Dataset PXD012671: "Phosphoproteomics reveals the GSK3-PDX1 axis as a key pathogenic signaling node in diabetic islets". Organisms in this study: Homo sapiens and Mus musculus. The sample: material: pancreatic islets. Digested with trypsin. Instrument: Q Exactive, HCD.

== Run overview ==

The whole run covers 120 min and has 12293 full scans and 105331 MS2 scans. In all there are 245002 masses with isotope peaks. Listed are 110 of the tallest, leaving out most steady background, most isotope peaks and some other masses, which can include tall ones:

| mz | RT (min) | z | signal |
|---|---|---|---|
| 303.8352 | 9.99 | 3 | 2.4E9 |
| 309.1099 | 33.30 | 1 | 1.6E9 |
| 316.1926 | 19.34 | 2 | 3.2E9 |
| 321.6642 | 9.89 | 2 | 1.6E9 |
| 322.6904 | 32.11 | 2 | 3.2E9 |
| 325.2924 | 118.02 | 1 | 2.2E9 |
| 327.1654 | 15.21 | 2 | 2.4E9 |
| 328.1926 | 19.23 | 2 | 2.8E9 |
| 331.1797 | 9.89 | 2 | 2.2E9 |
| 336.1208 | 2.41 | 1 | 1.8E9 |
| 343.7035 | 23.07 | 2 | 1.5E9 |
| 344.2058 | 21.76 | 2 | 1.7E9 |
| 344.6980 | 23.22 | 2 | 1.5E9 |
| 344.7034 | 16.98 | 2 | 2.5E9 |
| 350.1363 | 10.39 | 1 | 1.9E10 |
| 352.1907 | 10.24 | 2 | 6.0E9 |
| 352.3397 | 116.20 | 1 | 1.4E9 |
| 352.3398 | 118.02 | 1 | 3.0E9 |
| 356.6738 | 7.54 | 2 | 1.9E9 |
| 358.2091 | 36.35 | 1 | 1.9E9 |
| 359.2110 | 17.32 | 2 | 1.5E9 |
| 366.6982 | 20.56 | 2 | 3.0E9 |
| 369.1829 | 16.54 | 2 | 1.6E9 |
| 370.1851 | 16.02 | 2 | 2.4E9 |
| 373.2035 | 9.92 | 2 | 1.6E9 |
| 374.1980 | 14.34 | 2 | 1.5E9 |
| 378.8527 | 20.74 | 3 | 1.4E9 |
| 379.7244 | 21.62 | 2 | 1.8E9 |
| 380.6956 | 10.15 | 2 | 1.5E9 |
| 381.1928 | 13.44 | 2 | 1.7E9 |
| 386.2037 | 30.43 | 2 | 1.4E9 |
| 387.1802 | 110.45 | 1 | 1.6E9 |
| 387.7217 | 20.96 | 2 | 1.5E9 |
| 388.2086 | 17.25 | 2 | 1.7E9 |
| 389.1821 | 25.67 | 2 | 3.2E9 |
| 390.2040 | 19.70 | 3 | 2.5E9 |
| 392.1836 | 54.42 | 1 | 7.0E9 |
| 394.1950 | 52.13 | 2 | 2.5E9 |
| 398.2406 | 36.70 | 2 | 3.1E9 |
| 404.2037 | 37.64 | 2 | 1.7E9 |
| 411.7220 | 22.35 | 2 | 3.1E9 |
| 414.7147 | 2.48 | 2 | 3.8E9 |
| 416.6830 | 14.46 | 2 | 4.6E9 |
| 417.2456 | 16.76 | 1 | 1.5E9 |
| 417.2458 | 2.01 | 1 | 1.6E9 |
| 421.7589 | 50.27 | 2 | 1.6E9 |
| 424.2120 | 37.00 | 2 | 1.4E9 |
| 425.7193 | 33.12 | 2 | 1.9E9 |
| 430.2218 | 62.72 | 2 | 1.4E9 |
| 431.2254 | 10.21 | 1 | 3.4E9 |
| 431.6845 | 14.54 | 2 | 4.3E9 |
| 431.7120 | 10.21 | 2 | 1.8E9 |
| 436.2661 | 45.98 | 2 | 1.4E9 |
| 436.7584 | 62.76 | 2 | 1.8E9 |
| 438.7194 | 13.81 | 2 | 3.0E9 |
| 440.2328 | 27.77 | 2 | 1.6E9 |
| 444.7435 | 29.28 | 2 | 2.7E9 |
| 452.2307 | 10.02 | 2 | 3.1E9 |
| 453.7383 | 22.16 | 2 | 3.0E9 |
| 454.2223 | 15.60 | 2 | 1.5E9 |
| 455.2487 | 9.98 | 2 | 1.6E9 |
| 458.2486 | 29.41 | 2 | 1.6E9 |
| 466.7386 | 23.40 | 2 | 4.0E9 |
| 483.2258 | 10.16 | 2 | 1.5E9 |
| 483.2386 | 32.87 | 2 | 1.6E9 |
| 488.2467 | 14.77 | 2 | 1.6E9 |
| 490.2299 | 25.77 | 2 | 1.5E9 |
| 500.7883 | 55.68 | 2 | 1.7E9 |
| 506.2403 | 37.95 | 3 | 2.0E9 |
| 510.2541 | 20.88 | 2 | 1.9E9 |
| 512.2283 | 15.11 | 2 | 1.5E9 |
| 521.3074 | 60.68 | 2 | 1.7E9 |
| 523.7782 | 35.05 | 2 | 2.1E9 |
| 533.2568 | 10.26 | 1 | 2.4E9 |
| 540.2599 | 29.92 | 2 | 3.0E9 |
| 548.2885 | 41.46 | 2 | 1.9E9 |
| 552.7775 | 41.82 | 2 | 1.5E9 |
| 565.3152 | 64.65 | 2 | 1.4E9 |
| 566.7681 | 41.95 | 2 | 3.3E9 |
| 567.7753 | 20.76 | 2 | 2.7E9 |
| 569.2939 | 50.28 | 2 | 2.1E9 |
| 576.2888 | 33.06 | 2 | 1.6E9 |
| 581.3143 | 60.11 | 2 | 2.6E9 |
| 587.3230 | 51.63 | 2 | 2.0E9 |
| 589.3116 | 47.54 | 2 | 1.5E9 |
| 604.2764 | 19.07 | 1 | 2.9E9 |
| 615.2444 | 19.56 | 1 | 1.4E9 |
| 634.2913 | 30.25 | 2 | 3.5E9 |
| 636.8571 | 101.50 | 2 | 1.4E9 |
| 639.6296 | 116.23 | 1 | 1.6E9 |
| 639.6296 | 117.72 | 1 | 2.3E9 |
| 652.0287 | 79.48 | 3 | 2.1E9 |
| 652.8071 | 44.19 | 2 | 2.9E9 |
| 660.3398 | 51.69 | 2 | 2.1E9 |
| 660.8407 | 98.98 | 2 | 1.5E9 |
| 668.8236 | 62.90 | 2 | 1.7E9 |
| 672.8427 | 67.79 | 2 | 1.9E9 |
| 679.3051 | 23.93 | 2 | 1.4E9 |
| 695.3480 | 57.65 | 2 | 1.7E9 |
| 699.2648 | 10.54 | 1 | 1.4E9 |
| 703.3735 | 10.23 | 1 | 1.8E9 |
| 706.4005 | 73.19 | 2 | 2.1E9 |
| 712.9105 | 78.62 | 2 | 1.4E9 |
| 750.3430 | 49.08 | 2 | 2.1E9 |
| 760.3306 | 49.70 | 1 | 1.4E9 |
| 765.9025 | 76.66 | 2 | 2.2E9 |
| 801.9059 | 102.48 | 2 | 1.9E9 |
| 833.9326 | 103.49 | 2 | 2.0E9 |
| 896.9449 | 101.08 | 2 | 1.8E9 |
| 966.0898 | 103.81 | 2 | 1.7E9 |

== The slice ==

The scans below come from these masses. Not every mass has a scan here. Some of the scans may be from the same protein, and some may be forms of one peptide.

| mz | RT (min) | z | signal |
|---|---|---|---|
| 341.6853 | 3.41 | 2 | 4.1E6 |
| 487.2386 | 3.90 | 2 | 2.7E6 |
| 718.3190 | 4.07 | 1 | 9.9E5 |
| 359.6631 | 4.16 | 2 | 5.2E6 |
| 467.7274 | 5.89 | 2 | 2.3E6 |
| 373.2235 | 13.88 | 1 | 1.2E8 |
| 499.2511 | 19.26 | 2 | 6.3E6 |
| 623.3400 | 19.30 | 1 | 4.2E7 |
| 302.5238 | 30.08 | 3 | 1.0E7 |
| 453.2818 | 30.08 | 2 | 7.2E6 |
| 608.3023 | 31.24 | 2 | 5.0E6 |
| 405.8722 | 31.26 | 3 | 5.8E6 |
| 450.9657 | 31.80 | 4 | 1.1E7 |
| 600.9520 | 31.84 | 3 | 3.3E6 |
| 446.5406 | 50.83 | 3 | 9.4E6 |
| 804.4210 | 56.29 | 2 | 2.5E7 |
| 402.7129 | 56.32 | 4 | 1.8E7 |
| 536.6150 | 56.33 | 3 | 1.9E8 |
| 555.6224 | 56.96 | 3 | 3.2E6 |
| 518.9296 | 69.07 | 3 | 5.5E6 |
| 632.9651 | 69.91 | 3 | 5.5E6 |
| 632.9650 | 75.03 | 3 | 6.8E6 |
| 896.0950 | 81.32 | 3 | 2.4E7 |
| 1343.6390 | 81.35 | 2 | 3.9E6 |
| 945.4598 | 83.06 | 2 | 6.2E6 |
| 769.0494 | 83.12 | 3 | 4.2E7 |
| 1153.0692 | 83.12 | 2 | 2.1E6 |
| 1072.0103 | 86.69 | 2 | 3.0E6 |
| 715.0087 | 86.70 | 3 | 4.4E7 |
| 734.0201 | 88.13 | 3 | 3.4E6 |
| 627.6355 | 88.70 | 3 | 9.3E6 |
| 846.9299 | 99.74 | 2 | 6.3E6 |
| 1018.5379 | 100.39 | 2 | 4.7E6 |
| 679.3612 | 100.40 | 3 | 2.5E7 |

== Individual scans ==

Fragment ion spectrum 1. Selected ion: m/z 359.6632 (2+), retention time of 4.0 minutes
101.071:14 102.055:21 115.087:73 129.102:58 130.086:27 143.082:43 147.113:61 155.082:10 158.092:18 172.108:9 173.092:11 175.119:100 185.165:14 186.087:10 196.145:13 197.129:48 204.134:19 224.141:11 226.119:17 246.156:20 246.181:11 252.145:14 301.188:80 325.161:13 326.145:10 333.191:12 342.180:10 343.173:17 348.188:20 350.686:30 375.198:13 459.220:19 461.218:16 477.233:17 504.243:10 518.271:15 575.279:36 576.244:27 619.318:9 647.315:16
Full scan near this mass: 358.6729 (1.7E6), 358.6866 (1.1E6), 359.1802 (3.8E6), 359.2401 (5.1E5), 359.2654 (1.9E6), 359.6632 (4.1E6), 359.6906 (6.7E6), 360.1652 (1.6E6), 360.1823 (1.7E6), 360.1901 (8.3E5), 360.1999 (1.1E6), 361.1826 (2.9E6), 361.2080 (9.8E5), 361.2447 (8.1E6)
Likeliest peptide: AADC[Carbamidomethyl]PGK
Match probability: 98%
Runners-up: none close
From: Protein transport protein Sec24D (SEC24D, O94855)
Annotation: 147.113: y1; 204.134: y2; 301.188: y3; 461.218: y4; 576.244: y5; 143.082: b2; 129.102: y1-H2O; 130.086: y1-NH3; 115.087: a2

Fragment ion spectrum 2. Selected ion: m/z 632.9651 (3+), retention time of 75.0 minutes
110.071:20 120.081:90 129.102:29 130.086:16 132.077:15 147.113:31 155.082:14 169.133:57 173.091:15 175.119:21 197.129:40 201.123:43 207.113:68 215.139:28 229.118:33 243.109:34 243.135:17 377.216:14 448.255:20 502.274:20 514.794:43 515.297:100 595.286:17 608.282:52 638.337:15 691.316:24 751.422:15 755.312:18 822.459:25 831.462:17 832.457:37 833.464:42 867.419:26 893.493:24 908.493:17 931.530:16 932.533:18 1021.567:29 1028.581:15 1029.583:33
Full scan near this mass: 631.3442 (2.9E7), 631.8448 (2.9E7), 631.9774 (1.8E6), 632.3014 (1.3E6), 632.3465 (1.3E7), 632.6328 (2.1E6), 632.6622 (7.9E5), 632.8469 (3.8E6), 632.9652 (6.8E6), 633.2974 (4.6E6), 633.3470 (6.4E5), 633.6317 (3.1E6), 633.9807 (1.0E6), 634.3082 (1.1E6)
Likeliest peptide: VEFVHMLNATM[Oxidation]C[Carbamidomethyl]ATTR
Match probability: 85%
Runners-up: something unlisted (15%)
From: Serine--tRNA ligase, cytoplasmic (SARS1, P49591)
Annotation: 175.119: y1; 377.216: y3; 448.255: y4; 608.282: y5; 755.312: y6; 229.118: b2; 691.316: y6-CH4SO; 201.123: a2; 110.071: imm. H; 120.081: imm. F

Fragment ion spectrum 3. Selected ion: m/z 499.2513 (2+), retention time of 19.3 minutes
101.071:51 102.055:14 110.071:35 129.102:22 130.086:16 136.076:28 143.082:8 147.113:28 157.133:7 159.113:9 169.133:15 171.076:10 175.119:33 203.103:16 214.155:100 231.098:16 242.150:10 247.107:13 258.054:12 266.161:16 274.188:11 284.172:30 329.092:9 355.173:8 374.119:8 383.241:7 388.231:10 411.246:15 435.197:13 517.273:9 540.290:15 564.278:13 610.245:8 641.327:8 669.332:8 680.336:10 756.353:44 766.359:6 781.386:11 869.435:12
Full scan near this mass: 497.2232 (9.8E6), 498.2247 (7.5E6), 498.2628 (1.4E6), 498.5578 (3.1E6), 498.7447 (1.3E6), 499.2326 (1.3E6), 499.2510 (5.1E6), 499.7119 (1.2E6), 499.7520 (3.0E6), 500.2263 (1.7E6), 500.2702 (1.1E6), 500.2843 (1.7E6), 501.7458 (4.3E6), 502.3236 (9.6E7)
Likeliest peptide: [Carbamidomethyl]-ALDEEVHK
Match probability: 85%
Runners-up: something unlisted (15%)
From: Glutamine--fructose-6-phosphate aminotransferase [isomerizing] 1 (GFPT1, Q06210)
Annotation: 147.113: y1; 284.172: y2; 383.241: y3; 641.327: y5; 756.353: y6; 869.435: y7; 242.150: b2; 129.102: y1-H2O; 130.086: y1-NH3; 266.161: y2-H2O; 101.071: a1; 214.155: a2; 374.119: int DEE; 102.055: imm. E; 110.071: imm. H

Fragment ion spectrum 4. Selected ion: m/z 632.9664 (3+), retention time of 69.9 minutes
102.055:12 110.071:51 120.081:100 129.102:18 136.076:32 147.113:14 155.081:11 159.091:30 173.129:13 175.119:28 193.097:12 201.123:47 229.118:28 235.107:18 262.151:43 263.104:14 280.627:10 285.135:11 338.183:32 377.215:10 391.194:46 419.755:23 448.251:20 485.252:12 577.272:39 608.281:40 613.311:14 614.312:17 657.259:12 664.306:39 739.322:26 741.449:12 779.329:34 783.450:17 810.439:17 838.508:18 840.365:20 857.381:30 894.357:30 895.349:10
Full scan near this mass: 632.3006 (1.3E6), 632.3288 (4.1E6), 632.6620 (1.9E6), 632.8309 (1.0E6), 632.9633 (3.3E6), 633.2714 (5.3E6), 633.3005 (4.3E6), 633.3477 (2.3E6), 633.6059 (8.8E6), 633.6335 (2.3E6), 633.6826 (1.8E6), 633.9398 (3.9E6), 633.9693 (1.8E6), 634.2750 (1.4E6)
Same precursor as scan 2, but 5 min earlier. A modification may sit on another residue here, which would move the fragments between the two sites. Shared peaks include that scan's b2, y1, y3, y4 and y5.
Likeliest peptide: VEFVHM[Oxidation]LNATMC[Carbamidomethyl]ATTR
Match probability: 90%
Runners-up: none close
From: Serine--tRNA ligase, cytoplasmic (SARS1, P49591)
Annotation: 175.119: y1; 377.215: y3; 448.251: y4; 608.281: y5; 739.322: y6; 840.365: y7; 229.118: b2; 201.123: a2; 102.055: imm. E; 110.071: imm. H; 120.081: imm. F
Likely also present: KLEEGGPVYSPPAEVVVK [z=3] - 147.113: y1; 614.312: b6; 741.449: y7; 810.439: b8; 838.508: y8

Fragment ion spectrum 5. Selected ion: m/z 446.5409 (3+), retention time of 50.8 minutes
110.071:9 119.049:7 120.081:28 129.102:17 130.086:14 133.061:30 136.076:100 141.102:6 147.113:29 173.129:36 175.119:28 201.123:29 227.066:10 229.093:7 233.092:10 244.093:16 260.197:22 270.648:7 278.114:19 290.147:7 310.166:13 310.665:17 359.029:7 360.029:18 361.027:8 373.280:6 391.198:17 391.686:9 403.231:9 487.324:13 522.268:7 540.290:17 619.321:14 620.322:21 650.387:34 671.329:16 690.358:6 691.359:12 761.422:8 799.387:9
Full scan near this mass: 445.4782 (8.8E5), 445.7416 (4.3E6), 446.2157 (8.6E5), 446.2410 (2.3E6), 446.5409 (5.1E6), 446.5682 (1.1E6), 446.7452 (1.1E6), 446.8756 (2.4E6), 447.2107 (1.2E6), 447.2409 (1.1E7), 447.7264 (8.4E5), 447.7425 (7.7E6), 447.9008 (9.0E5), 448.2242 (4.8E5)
Likeliest peptide: YNNFQMHLDR
Match probability: 99%
Runners-up: none close
From: Protein transport protein Sec24D (SEC24D, O94855)
Annotation: 175.119: y1; 290.147: y2; 403.231: y3; 540.290: y4; 270.648: y4^2; 671.329: y5; 799.387: y6; 278.114: b2; 391.686: y6-NH3^2; 229.093: int NN; 110.071: imm. H; 120.081: imm. F; 136.076: imm. Y

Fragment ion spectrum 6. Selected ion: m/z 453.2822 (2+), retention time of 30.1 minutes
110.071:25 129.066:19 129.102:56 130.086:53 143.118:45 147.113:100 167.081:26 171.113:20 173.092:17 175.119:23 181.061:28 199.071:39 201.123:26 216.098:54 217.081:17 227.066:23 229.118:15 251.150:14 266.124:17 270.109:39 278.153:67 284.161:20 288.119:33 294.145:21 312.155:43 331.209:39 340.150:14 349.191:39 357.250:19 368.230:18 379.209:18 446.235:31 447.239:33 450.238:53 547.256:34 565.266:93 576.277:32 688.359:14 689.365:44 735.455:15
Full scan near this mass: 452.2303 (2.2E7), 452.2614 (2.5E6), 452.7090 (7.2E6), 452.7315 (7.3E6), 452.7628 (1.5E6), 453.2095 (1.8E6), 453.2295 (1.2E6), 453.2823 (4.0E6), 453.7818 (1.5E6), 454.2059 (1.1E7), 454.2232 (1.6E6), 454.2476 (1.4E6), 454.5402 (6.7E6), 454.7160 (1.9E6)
Likeliest peptide: AVLHQPLK
Match probability: 90%
Runners-up: none close
From: Protein transport protein Sec24D (SEC24D, O94855)
Annotation: 147.113: y1; 357.250: y3; 735.455: y6; 368.230: y6^2; 171.113: b2; 129.102: y1-H2O; 130.086: y1-NH3; 143.118: a2; 379.209: int LHQ; 110.071: imm. H

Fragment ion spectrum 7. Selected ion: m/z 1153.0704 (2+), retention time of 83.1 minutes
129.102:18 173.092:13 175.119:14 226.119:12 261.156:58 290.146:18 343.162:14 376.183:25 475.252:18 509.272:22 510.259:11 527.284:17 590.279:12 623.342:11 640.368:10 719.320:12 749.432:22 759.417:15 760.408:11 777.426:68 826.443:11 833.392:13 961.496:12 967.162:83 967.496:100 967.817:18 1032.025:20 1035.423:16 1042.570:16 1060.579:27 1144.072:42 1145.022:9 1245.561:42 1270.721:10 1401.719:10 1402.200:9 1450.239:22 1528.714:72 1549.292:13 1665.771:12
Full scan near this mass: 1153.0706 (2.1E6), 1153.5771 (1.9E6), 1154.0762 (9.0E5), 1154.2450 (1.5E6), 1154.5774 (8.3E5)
Likeliest peptide: EIGNLLHPSVPISNDEDVDNK
Match probability: 99%
Runners-up: none close
From: Serine--tRNA ligase, cytoplasmic (SARS1, P49591)
Annotation: 261.156: y2; 376.183: y3; 475.252: y4; 590.279: y5; 719.320: y6; 1035.423: y9; 1245.561: y11; 1528.714: y14; 1665.771: y15; 833.392: y15^2; 527.284: b5; 640.368: b6; 777.426: b7; 1060.579: b10; 1270.721: b12; 129.102: y1-H2O; 509.272: b5-H2O; 510.259: b5-NH3; 623.342: b6-NH3; 759.417: b7-H2O; 1042.570: b10-H2O; 749.432: a7; 1144.072: parent-H2O^2

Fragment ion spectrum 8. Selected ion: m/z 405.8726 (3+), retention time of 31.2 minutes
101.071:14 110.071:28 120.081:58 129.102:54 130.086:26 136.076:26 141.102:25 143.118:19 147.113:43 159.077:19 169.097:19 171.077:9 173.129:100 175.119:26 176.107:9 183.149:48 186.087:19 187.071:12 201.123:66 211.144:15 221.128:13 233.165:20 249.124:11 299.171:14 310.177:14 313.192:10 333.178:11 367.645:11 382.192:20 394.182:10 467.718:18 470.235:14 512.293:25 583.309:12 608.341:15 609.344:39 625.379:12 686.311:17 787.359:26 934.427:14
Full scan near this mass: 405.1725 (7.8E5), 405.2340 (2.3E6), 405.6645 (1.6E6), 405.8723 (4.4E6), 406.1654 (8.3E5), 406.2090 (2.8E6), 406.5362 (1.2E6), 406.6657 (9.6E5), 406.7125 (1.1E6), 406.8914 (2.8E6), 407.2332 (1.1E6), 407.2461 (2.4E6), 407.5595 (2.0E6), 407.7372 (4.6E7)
Likeliest peptide: APIFTSEHGEK
Match probability: 99%
Runners-up: none close
From: Cytoplasmic protein NCK2 (NCK2, O43639)
Annotation: 147.113: y1; 333.178: y3; 470.235: y4; 686.311: y6; 787.359: y7; 394.182: y7^2; 934.427: y8; 467.718: y8^2; 382.192: y10^3; 169.097: b2; 129.102: y1-H2O; 130.086: y1-NH3; 141.102: a2; 110.071: imm. H; 120.081: imm. F

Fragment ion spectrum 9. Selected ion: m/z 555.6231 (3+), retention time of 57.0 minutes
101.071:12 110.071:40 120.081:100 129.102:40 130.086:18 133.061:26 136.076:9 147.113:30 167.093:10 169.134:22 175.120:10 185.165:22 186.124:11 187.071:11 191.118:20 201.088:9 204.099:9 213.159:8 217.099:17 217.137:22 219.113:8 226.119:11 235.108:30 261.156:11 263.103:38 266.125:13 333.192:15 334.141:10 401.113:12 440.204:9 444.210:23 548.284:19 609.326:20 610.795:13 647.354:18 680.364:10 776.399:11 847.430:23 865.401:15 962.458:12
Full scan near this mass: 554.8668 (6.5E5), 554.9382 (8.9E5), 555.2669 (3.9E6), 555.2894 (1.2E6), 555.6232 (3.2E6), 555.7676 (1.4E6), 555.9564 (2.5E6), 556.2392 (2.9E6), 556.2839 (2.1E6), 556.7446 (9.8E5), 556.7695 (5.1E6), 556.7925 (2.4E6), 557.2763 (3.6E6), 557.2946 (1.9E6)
Likeliest peptide: HQAQIDH[Carbamidomethyl]YLGLANK
Match probability: 35%
Runners-up: something unlisted (65%)
From: Reticulon-4 (RTN4, Q9NQC3), if the peptide is right
Annotation: 147.113: y1; 261.156: y2; 266.125: b2; 444.210: b7^2; 610.795: b10^2; 129.102: y1-H2O; 130.086: y1-NH3; 101.071: imm. Q; 110.071: imm. H; 136.076: imm. Y

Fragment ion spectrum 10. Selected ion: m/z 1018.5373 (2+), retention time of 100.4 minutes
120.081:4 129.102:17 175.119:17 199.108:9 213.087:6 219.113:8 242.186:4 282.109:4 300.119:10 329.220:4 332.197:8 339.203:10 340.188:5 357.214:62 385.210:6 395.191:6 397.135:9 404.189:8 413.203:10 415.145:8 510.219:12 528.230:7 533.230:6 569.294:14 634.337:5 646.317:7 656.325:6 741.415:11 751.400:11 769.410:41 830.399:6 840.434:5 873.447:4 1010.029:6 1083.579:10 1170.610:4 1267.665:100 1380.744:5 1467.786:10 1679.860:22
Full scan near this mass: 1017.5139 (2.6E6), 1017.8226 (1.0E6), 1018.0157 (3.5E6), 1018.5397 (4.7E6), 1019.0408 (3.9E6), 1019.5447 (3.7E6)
Likeliest peptide: KLDPDSIPSPIQVIENDR
Match probability: 99%
Runners-up: none close
From: Protein transport protein Sec24D (SEC24D, O94855)
Annotation: 175.119: y1; 404.189: y3; 533.230: y4; 646.317: y5; 873.447: y7; 1083.579: y9; 1170.610: y10; 1267.665: y11; 634.337: y11^2; 1380.744: y12; 1467.786: y13; 1679.860: y15; 840.434: y15^2; 242.186: b2; 357.214: b3; 569.294: b5; 656.325: b6; 769.410: b7; 339.203: b3-H2O; 340.188: b3-NH3; 751.400: b7-H2O; 329.220: a3; 741.415: a7; 1010.029: parent-NH3^2; 213.087: int DP; 282.109: int PDS-H2O; 300.119: int PDS; 385.210: int SIPS; 413.203: int PDSI; 415.145: int DPDS

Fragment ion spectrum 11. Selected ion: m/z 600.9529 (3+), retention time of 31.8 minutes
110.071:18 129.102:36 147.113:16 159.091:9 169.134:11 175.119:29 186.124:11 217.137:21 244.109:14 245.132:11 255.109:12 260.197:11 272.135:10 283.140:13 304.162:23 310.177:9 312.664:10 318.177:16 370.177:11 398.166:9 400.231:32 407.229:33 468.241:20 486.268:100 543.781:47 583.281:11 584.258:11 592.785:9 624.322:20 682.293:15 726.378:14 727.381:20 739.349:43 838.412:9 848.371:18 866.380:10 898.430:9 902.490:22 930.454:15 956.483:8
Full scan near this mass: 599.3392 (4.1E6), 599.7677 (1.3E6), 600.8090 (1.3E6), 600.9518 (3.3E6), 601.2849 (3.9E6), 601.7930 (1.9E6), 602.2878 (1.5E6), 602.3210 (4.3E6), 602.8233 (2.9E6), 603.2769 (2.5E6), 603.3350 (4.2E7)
Likeliest peptide: WATHGEPSPVN[Deamidated]SHPQR
Match probability: 90%
Runners-up: none close
From: Glutamine--fructose-6-phosphate aminotransferase [isomerizing] 1 (GFPT1, Q06210)
Annotation: 175.119: y1; 400.231: y3; 624.322: y5; 312.664: y5^2; 739.349: y6; 370.177: y6^2; 838.412: y7; 468.241: y8^2; 682.293: b6; 866.380: b8; 848.371: b8-H2O; 110.071: imm. H; 159.091: imm. W

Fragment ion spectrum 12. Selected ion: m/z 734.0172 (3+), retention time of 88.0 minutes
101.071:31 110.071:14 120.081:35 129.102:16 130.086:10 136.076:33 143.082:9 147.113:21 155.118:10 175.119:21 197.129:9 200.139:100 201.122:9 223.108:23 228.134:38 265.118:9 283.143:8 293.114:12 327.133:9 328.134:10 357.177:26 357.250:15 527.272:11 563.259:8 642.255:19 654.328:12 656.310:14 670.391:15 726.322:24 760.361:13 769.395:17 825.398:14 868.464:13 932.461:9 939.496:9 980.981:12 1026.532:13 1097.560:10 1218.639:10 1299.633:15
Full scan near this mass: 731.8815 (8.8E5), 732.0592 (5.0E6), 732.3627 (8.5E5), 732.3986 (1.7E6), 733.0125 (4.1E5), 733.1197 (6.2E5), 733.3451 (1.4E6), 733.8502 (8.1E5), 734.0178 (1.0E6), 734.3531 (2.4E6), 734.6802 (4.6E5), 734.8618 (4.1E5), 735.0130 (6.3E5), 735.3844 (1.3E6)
Likeliest peptide: [Carbamidomethyl]-AVEYYFASDASAVIEHTNR
Match probability: 70%
Runners-up: something unlisted (30%)
From: Glutamine--fructose-6-phosphate aminotransferase [isomerizing] 1 (GFPT1, Q06210), if the peptide is right
Annotation: 175.119: y1; 527.272: y4; 656.310: y5; 769.395: y6; 868.464: y7; 939.496: y8; 1026.532: y9; 1097.560: y10; 1299.633: y12; 228.134: b2; 357.177: b3; 101.071: a1; 200.139: a2; 265.118: int EY-CO; 293.114: int EY; 327.133: int YY; 110.071: imm. H; 120.081: imm. F; 136.076: imm. Y

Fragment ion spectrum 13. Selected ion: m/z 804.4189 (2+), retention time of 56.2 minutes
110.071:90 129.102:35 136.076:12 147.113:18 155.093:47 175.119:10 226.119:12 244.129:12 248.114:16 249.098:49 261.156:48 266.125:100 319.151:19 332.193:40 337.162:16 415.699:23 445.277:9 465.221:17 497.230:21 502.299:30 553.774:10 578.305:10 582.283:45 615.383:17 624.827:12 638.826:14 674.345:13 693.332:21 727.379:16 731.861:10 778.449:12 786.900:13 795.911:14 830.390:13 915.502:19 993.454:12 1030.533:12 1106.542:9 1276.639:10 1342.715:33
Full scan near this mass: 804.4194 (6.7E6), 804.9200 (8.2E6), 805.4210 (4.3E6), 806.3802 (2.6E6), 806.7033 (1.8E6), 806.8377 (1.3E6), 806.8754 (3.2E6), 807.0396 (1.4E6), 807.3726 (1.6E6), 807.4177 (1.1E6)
Likeliest peptide: HQAQIDHYLGLANK
Match probability: 99%
Runners-up: none close
From: Reticulon-4 (RTN4, Q9NQC3)
Annotation: 147.113: y1; 261.156: y2; 332.193: y3; 445.277: y4; 502.299: y5; 615.383: y6; 778.449: y7; 915.502: y8; 1030.533: y9; 1342.715: y12; 266.125: b2; 337.162: b3; 465.221: b4; 578.305: b5; 693.332: b6; 830.390: b7; 415.699: b7^2; 993.454: b8; 497.230: b8^2; 1106.542: b9; 553.774: b9^2; 582.283: b10^2; 1276.639: b11; 638.826: b11^2; 674.345: b12^2; 129.102: y1-H2O; 244.129: y2-NH3; 727.379: y13-NH3^2; 248.114: b2-H2O; 249.098: b2-NH3; 319.151: b3-H2O; 795.911: parent-NH3^2; 110.071: imm. H; 136.076: imm. Y

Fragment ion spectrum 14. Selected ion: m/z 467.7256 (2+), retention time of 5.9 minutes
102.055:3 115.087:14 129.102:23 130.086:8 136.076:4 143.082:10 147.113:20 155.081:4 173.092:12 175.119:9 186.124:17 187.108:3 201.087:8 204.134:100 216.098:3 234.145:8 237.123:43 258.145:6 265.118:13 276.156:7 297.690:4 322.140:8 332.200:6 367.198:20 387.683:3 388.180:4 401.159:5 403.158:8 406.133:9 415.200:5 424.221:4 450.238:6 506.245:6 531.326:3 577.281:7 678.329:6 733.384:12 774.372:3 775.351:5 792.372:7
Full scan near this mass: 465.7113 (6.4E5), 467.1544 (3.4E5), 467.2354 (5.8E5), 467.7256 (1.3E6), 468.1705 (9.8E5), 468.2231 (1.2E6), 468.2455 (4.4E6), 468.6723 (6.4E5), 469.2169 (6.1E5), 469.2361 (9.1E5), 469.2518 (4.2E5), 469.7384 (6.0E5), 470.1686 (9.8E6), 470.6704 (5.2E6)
Likeliest peptide: AANTATEEK
Match probability: 90%
Runners-up: none close
From: Protein ELYS (AHCTF1, Q8WYP5)
Annotation: 147.113: y1; 276.156: y2; 506.245: y4; 577.281: y5; 678.329: y6; 792.372: y7; 143.082: b2; 129.102: y1-H2O; 130.086: y1-NH3; 258.145: y2-H2O; 775.351: y7-NH3; 387.683: y7-H2O^2; 388.180: y7-NH3^2; 115.087: a2; 102.055: imm. E

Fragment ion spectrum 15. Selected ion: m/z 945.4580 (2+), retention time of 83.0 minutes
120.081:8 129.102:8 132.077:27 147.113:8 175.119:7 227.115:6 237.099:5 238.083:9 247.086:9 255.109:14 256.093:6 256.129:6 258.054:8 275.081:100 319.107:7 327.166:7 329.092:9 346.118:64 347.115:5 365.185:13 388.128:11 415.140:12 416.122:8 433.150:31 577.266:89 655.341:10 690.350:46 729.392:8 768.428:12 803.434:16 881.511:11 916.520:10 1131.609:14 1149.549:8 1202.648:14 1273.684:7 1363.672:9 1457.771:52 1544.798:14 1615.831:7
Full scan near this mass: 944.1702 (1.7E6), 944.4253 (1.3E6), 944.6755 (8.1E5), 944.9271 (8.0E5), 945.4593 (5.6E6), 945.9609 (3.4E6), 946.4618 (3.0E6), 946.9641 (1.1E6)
Likeliest peptide: NC[Carbamidomethyl]ASPSAASQLILPDSMK
Match probability: 99%
Runners-up: none close
From: Protein transport protein Sec24D (SEC24D, O94855)
Annotation: 147.113: y1; 365.185: y3; 577.266: y5; 690.350: y6; 803.434: y7; 916.520: y8; 1131.609: y10; 1202.648: y11; 1273.684: y12; 1457.771: y14; 729.392: y14^2; 1544.798: y15; 1615.831: y16; 275.081: b2; 346.118: b3; 433.150: b4; 129.102: y1-H2O; 258.054: b2-NH3; 329.092: b3-NH3; 415.140: b4-H2O; 416.122: b4-NH3; 247.086: a2; 256.129: int ASP; 319.107: int C[Carbamidomethyl]AS; 327.166: int PSAA

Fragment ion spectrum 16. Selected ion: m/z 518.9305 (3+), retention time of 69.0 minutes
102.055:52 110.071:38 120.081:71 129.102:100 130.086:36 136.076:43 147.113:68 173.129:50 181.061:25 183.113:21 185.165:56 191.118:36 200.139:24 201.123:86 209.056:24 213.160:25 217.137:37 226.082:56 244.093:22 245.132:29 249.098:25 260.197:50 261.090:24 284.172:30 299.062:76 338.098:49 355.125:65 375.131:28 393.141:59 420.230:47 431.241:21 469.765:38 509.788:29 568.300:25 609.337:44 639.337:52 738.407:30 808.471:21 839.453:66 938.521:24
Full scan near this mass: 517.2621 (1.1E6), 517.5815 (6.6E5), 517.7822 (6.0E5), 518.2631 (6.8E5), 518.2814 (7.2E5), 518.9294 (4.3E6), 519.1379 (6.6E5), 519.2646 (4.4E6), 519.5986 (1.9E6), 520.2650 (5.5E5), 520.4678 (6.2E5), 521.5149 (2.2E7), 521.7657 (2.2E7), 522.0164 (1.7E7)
Likeliest peptide: ENEMLVTVAHFHK
Match probability: 99%
Runners-up: none close
From: Ubiquitin carboxyl-terminal hydrolase 7 (USP7, Q93009)
Annotation: 147.113: y1; 284.172: y2; 431.241: y3; 568.300: y4; 639.337: y5; 738.407: y6; 839.453: y7; 420.230: y7^2; 938.521: y8; 469.765: y8^2; 244.093: b2; 129.102: y1-H2O; 130.086: y1-NH3; 226.082: b2-H2O; 355.125: b3-H2O; 102.055: a1; 173.129: int VT-CO; 183.113: int VT-H2O; 185.165: int LV-CO; 201.123: int VT; 213.160: int LV; 217.137: int ML-CO; 245.132: int ML; 261.090: int EM; 375.131: int NEM; 110.071: imm. H; 120.081: imm. F

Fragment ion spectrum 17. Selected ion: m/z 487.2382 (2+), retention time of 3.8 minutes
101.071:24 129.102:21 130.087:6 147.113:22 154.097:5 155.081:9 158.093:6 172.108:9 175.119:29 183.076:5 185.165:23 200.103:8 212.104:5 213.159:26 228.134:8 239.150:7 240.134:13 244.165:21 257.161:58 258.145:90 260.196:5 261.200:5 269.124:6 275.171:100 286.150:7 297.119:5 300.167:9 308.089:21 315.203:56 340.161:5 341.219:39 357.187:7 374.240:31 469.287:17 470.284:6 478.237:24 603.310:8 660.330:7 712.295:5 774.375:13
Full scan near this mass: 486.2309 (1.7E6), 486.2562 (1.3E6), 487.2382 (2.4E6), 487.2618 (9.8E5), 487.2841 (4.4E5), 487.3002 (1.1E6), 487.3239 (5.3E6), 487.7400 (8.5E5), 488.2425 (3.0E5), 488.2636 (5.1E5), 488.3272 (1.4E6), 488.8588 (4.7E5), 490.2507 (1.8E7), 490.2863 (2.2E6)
Likeliest peptide: QAGGGGGTGSPK
Match probability: 90%
Runners-up: none close
From: Laminin subunit beta-3 (LAMB3, Q13751)
Annotation: 147.113: y1; 244.165: y2; 603.310: y7; 660.330: y8; 774.375: y10; 200.103: b2; 129.102: y1-H2O; 130.087: y1-NH3; 183.076: b2-NH3; 297.119: b4-NH3; 712.295: b10-H2O; 101.071: a1; 172.108: a2; 478.237: parent-H2O^2

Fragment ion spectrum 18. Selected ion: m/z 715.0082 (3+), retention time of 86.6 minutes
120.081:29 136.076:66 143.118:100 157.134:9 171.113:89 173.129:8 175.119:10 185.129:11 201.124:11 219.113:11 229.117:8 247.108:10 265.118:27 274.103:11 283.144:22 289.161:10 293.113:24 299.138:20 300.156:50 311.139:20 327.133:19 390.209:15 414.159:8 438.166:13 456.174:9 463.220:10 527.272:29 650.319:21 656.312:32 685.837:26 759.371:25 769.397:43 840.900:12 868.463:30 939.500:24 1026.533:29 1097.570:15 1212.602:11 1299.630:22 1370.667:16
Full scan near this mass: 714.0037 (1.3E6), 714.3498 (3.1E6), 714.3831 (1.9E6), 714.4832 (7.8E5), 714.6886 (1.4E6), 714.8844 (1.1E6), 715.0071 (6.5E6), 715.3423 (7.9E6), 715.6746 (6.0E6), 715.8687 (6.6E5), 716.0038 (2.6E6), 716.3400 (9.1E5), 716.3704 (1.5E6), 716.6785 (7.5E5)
Likeliest peptide: AVEYYFASDASAVIEHTNR
Match probability: 99%
Runners-up: none close
From: Glutamine--fructose-6-phosphate aminotransferase [isomerizing] 1 (GFPT1, Q06210)
Annotation: 175.119: y1; 289.161: y2; 390.209: y3; 527.272: y4; 656.312: y5; 769.397: y6; 868.463: y7; 939.500: y8; 1026.533: y9; 1097.570: y10; 1212.602: y11; 1299.630: y12; 650.319: y12^2; 1370.667: y13; 685.837: y13^2; 759.371: y14^2; 840.900: y15^2; 171.113: b2; 300.156: b3; 463.220: b4; 143.118: a2; 201.124: int VE-CO; 219.113: int FA; 229.117: int VE; 265.118: int EY-CO; 274.103: int ASD; 283.144: int YF-CO; 293.113: int EY; 299.138: int YY-CO; 311.139: int YF; 327.133: int YY; 438.166: int EYY-H2O; 456.174: int EYY; 120.081: imm. F; 136.076: imm. Y

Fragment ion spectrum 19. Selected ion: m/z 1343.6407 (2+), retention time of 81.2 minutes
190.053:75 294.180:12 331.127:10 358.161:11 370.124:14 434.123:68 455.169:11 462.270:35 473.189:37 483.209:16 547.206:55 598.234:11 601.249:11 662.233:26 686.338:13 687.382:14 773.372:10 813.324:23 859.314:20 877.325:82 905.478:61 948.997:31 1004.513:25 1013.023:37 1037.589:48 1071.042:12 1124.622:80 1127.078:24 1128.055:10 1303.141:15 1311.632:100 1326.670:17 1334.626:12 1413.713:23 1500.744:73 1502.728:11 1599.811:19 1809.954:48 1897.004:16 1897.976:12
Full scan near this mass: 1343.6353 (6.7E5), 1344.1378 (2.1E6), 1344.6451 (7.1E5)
Likeliest peptide: [Acetyl]-M[Oxidation]EDLDQSPLVSSSDSPPRPQPAFK
Match probability: 99%
Runners-up: none close
From: Reticulon-4 (RTN4, Q9NQC3)
Annotation: 294.180: y2; 462.270: y4; 687.382: y6; 1037.589: y9; 1124.622: y10; 1326.670: y12; 1413.713: y13; 1500.744: y14; 1599.811: y15; 1809.954: y17; 905.478: y17^2; 948.997: y18^2; 1013.023: y19^2; 1127.078: y21^2; 190.053: b1; 434.123: b3; 547.206: b4; 662.233: b5; 877.325: b7; 1004.513: y19-NH3^2; 370.124: b3-CH4SO; 483.209: b4-CH4SO; 598.234: b5-CH4SO; 813.324: b7-CH4SO; 859.314: b7-H2O; 1311.632: parent-CH4SO^2; 1334.626: parent-H2O^2; 331.127: int DQS; 358.161: int EDL; 473.189: int EDLD

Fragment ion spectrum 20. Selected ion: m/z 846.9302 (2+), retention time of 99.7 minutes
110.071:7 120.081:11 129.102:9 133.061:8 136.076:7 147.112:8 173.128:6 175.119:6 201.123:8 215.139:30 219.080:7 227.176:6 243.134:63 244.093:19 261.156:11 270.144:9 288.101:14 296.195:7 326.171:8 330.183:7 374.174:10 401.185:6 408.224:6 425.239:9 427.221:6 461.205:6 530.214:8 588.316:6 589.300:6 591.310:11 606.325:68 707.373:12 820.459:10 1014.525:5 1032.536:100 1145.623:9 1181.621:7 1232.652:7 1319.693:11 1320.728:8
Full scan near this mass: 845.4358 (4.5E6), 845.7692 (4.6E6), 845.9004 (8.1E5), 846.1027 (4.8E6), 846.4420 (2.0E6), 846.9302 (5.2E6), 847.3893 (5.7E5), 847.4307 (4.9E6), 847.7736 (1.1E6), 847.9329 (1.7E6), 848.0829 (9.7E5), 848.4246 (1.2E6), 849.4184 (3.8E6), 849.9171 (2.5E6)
Likeliest peptide: LEMSSLPDLTPTFNK
Match probability: 99%
Runners-up: none close
From: Laminin subunit beta-3 (LAMB3, Q13751)
Annotation: 147.112: y1; 261.156: y2; 408.224: y3; 606.325: y5; 707.373: y6; 820.459: y7; 1032.536: y9; 1145.623: y10; 1232.652: y11; 1319.693: y12; 243.134: b2; 374.174: b3; 461.205: b4; 129.102: y1-H2O; 588.316: y5-H2O; 589.300: y5-NH3; 1014.525: y9-H2O; 215.139: a2; 173.128: int SL-CO; 201.123: int SL; 219.080: int MS; 326.171: int LPD; 427.221: int PDLT; 120.081: imm. F

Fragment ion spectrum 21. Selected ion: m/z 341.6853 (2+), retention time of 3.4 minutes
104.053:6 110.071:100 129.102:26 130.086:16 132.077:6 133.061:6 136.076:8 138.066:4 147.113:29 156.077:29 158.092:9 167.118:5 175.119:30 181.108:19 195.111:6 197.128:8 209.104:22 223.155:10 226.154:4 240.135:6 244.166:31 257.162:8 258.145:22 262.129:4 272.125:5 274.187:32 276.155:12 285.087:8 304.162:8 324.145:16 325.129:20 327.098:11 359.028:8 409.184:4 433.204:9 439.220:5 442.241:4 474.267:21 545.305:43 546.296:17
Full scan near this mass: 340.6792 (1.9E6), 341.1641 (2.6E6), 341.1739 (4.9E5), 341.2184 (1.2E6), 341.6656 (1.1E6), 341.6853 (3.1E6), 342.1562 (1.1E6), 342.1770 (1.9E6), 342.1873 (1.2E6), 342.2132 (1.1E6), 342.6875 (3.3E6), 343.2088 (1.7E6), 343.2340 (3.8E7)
Likeliest peptide: HAAAAGGK
Match probability: 90%
Runners-up: none close
From: MAP7 domain-containing protein 2 (MAP7D2, Q96T17)
Annotation: 147.113: y1; 474.267: y6; 545.305: y7; 209.104: b2; 129.102: y1-H2O; 130.086: y1-NH3; 262.129: b3-H2O; 181.108: a2; 110.071: imm. H

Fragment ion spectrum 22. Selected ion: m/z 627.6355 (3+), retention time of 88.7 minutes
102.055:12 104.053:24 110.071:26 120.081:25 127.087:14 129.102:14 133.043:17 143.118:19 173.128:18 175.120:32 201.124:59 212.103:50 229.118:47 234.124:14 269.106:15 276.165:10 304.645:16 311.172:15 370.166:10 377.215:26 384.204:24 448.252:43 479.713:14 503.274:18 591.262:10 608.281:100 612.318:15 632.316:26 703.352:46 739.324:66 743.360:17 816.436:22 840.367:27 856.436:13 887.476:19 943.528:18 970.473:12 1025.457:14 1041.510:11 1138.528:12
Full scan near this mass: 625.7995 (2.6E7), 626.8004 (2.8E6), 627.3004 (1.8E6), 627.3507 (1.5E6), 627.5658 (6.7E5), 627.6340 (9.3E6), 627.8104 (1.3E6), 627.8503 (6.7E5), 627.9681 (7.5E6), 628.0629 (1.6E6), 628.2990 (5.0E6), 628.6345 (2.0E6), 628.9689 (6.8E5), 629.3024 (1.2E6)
Relative to scan 2, the neutral mass is about 15.99 Da lighter. Recurring here: scan 2's b2, y1, y3, y4 and y5. Moved by the same mass: that scan's y6 to 739.324.
Likeliest peptide: VEFVHMLNATMC[Carbamidomethyl]ATTR
Match probability: 99%
Runners-up: none close
From: Serine--tRNA ligase, cytoplasmic (SARS1, P49591)
Annotation: 175.120: y1; 276.165: y2; 377.215: y3; 448.252: y4; 608.281: y5; 304.645: y5^2; 739.324: y6; 370.166: y6^2; 840.367: y7; 1025.457: y9; 1138.528: y10; 229.118: b2; 612.318: b5; 743.360: b6; 856.436: b7; 970.473: b8; 1041.510: b9; 591.262: y5-NH3; 201.124: a2; 269.106: int HM; 384.204: int FVH; 102.055: imm. E; 104.053: imm. M; 110.071: imm. H; 120.081: imm. F; 133.043: imm. C(cam)
Likely also present: AVC[Carbamidomethyl]M[Oxidation]LSNTTAIAEAWAR [z=3] - 503.274: y4; 632.316: y5; 703.352: y6; 816.436: y7; 887.476: y8

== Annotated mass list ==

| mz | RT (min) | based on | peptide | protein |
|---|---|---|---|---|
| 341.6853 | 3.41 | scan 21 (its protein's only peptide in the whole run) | HAAAAGGK | MAP7D2 (rests on one peptide) |
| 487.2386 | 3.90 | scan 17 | QAGGGGGTGSPK | LAMB3 |
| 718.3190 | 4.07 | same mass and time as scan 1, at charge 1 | AADC[Carbamidomethyl]PGK | SEC24D |
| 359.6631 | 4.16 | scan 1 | AADC[Carbamidomethyl]PGK | SEC24D |
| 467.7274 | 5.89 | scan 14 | AANTATEEK | AHCTF1 |
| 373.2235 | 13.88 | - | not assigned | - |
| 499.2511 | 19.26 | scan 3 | [Carbamidomethyl]-ALDEEVHK | GFPT1 |
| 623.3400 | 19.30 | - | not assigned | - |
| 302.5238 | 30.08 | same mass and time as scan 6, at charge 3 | AVLHQPLK | SEC24D |
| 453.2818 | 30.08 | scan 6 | AVLHQPLK | SEC24D |
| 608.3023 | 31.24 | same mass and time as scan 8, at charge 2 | APIFTSEHGEK | NCK2 |
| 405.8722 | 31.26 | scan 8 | APIFTSEHGEK | NCK2 |
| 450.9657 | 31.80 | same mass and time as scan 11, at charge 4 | WATHGEPSPVN[Deamidated]SHPQR | GFPT1 |
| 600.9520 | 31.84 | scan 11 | WATHGEPSPVN[Deamidated]SHPQR | GFPT1 |
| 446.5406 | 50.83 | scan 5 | YNNFQMHLDR | SEC24D |
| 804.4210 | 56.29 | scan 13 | HQAQIDHYLGLANK | RTN4 |
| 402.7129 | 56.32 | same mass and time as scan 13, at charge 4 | HQAQIDHYLGLANK | RTN4 |
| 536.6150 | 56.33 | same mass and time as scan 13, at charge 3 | HQAQIDHYLGLANK | RTN4 |
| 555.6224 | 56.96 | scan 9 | HQAQIDH[Carbamidomethyl]YLGLANK (only a guess) | RTN4, if the peptide is right |
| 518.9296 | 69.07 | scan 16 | ENEMLVTVAHFHK | USP7 |
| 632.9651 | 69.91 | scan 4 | VEFVHM[Oxidation]LNATMC[Carbamidomethyl]ATTR | SARS1 |
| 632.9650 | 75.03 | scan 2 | VEFVHMLNATM[Oxidation]C[Carbamidomethyl]ATTR | SARS1 |
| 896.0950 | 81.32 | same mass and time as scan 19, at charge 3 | [Acetyl]-M[Oxidation]EDLDQSPLVSSSDSPPRPQPAFK | RTN4 |
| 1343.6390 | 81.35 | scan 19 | [Acetyl]-M[Oxidation]EDLDQSPLVSSSDSPPRPQPAFK | RTN4 |
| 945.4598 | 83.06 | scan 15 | NC[Carbamidomethyl]ASPSAASQLILPDSMK | SEC24D |
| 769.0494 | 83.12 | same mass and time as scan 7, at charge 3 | EIGNLLHPSVPISNDEDVDNK | SARS1 |
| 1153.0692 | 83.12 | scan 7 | EIGNLLHPSVPISNDEDVDNK | SARS1 |
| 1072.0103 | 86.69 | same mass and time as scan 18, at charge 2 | AVEYYFASDASAVIEHTNR | GFPT1 |
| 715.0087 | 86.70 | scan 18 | AVEYYFASDASAVIEHTNR | GFPT1 |
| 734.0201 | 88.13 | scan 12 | [Carbamidomethyl]-AVEYYFASDASAVIEHTNR (uncertain) | GFPT1, if the peptide is right |
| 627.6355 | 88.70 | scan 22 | VEFVHMLNATMC[Carbamidomethyl]ATTR | SARS1 |
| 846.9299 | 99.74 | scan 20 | LEMSSLPDLTPTFNK | LAMB3 |
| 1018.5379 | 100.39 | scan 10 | KLDPDSIPSPIQVIENDR | SEC24D |
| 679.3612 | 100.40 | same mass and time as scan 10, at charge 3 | KLDPDSIPSPIQVIENDR | SEC24D |

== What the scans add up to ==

- Scans 1, 5, 6, 10 and 15: 5 peptides of Protein transport protein Sec24D (SEC24D, O94855). These scans cover residues 258-275, 570-576, 661-670, 796-803 and 823-840 of its 1032 residues.
- Scans 2, 4, 7 and 22: 2 peptides of Serine--tRNA ligase, cytoplasmic (SARS1, P49591). These scans cover residues 134-154 and 420-435 of its 514 residues.
- Scans 3, 11 and 18: 3 peptides of Glutamine--fructose-6-phosphate aminotransferase [isomerizing] 1 (GFPT1, Q06210). These scans cover residues 68-75, 96-111 and 272-290 of its 699 residues. Scan 12 may belong here too.
- Scans 13 and 19: 2 peptides of Reticulon-4 (RTN4, Q9NQC3). These scans cover residues 1-24 and 1158-1171 of its 1192 residues. Scan 9 may belong here too.
- Scans 17 and 20: 2 peptides of Laminin subunit beta-3 (LAMB3, Q13751). These scans cover residues 755-766 and 772-786 of its 1172 residues.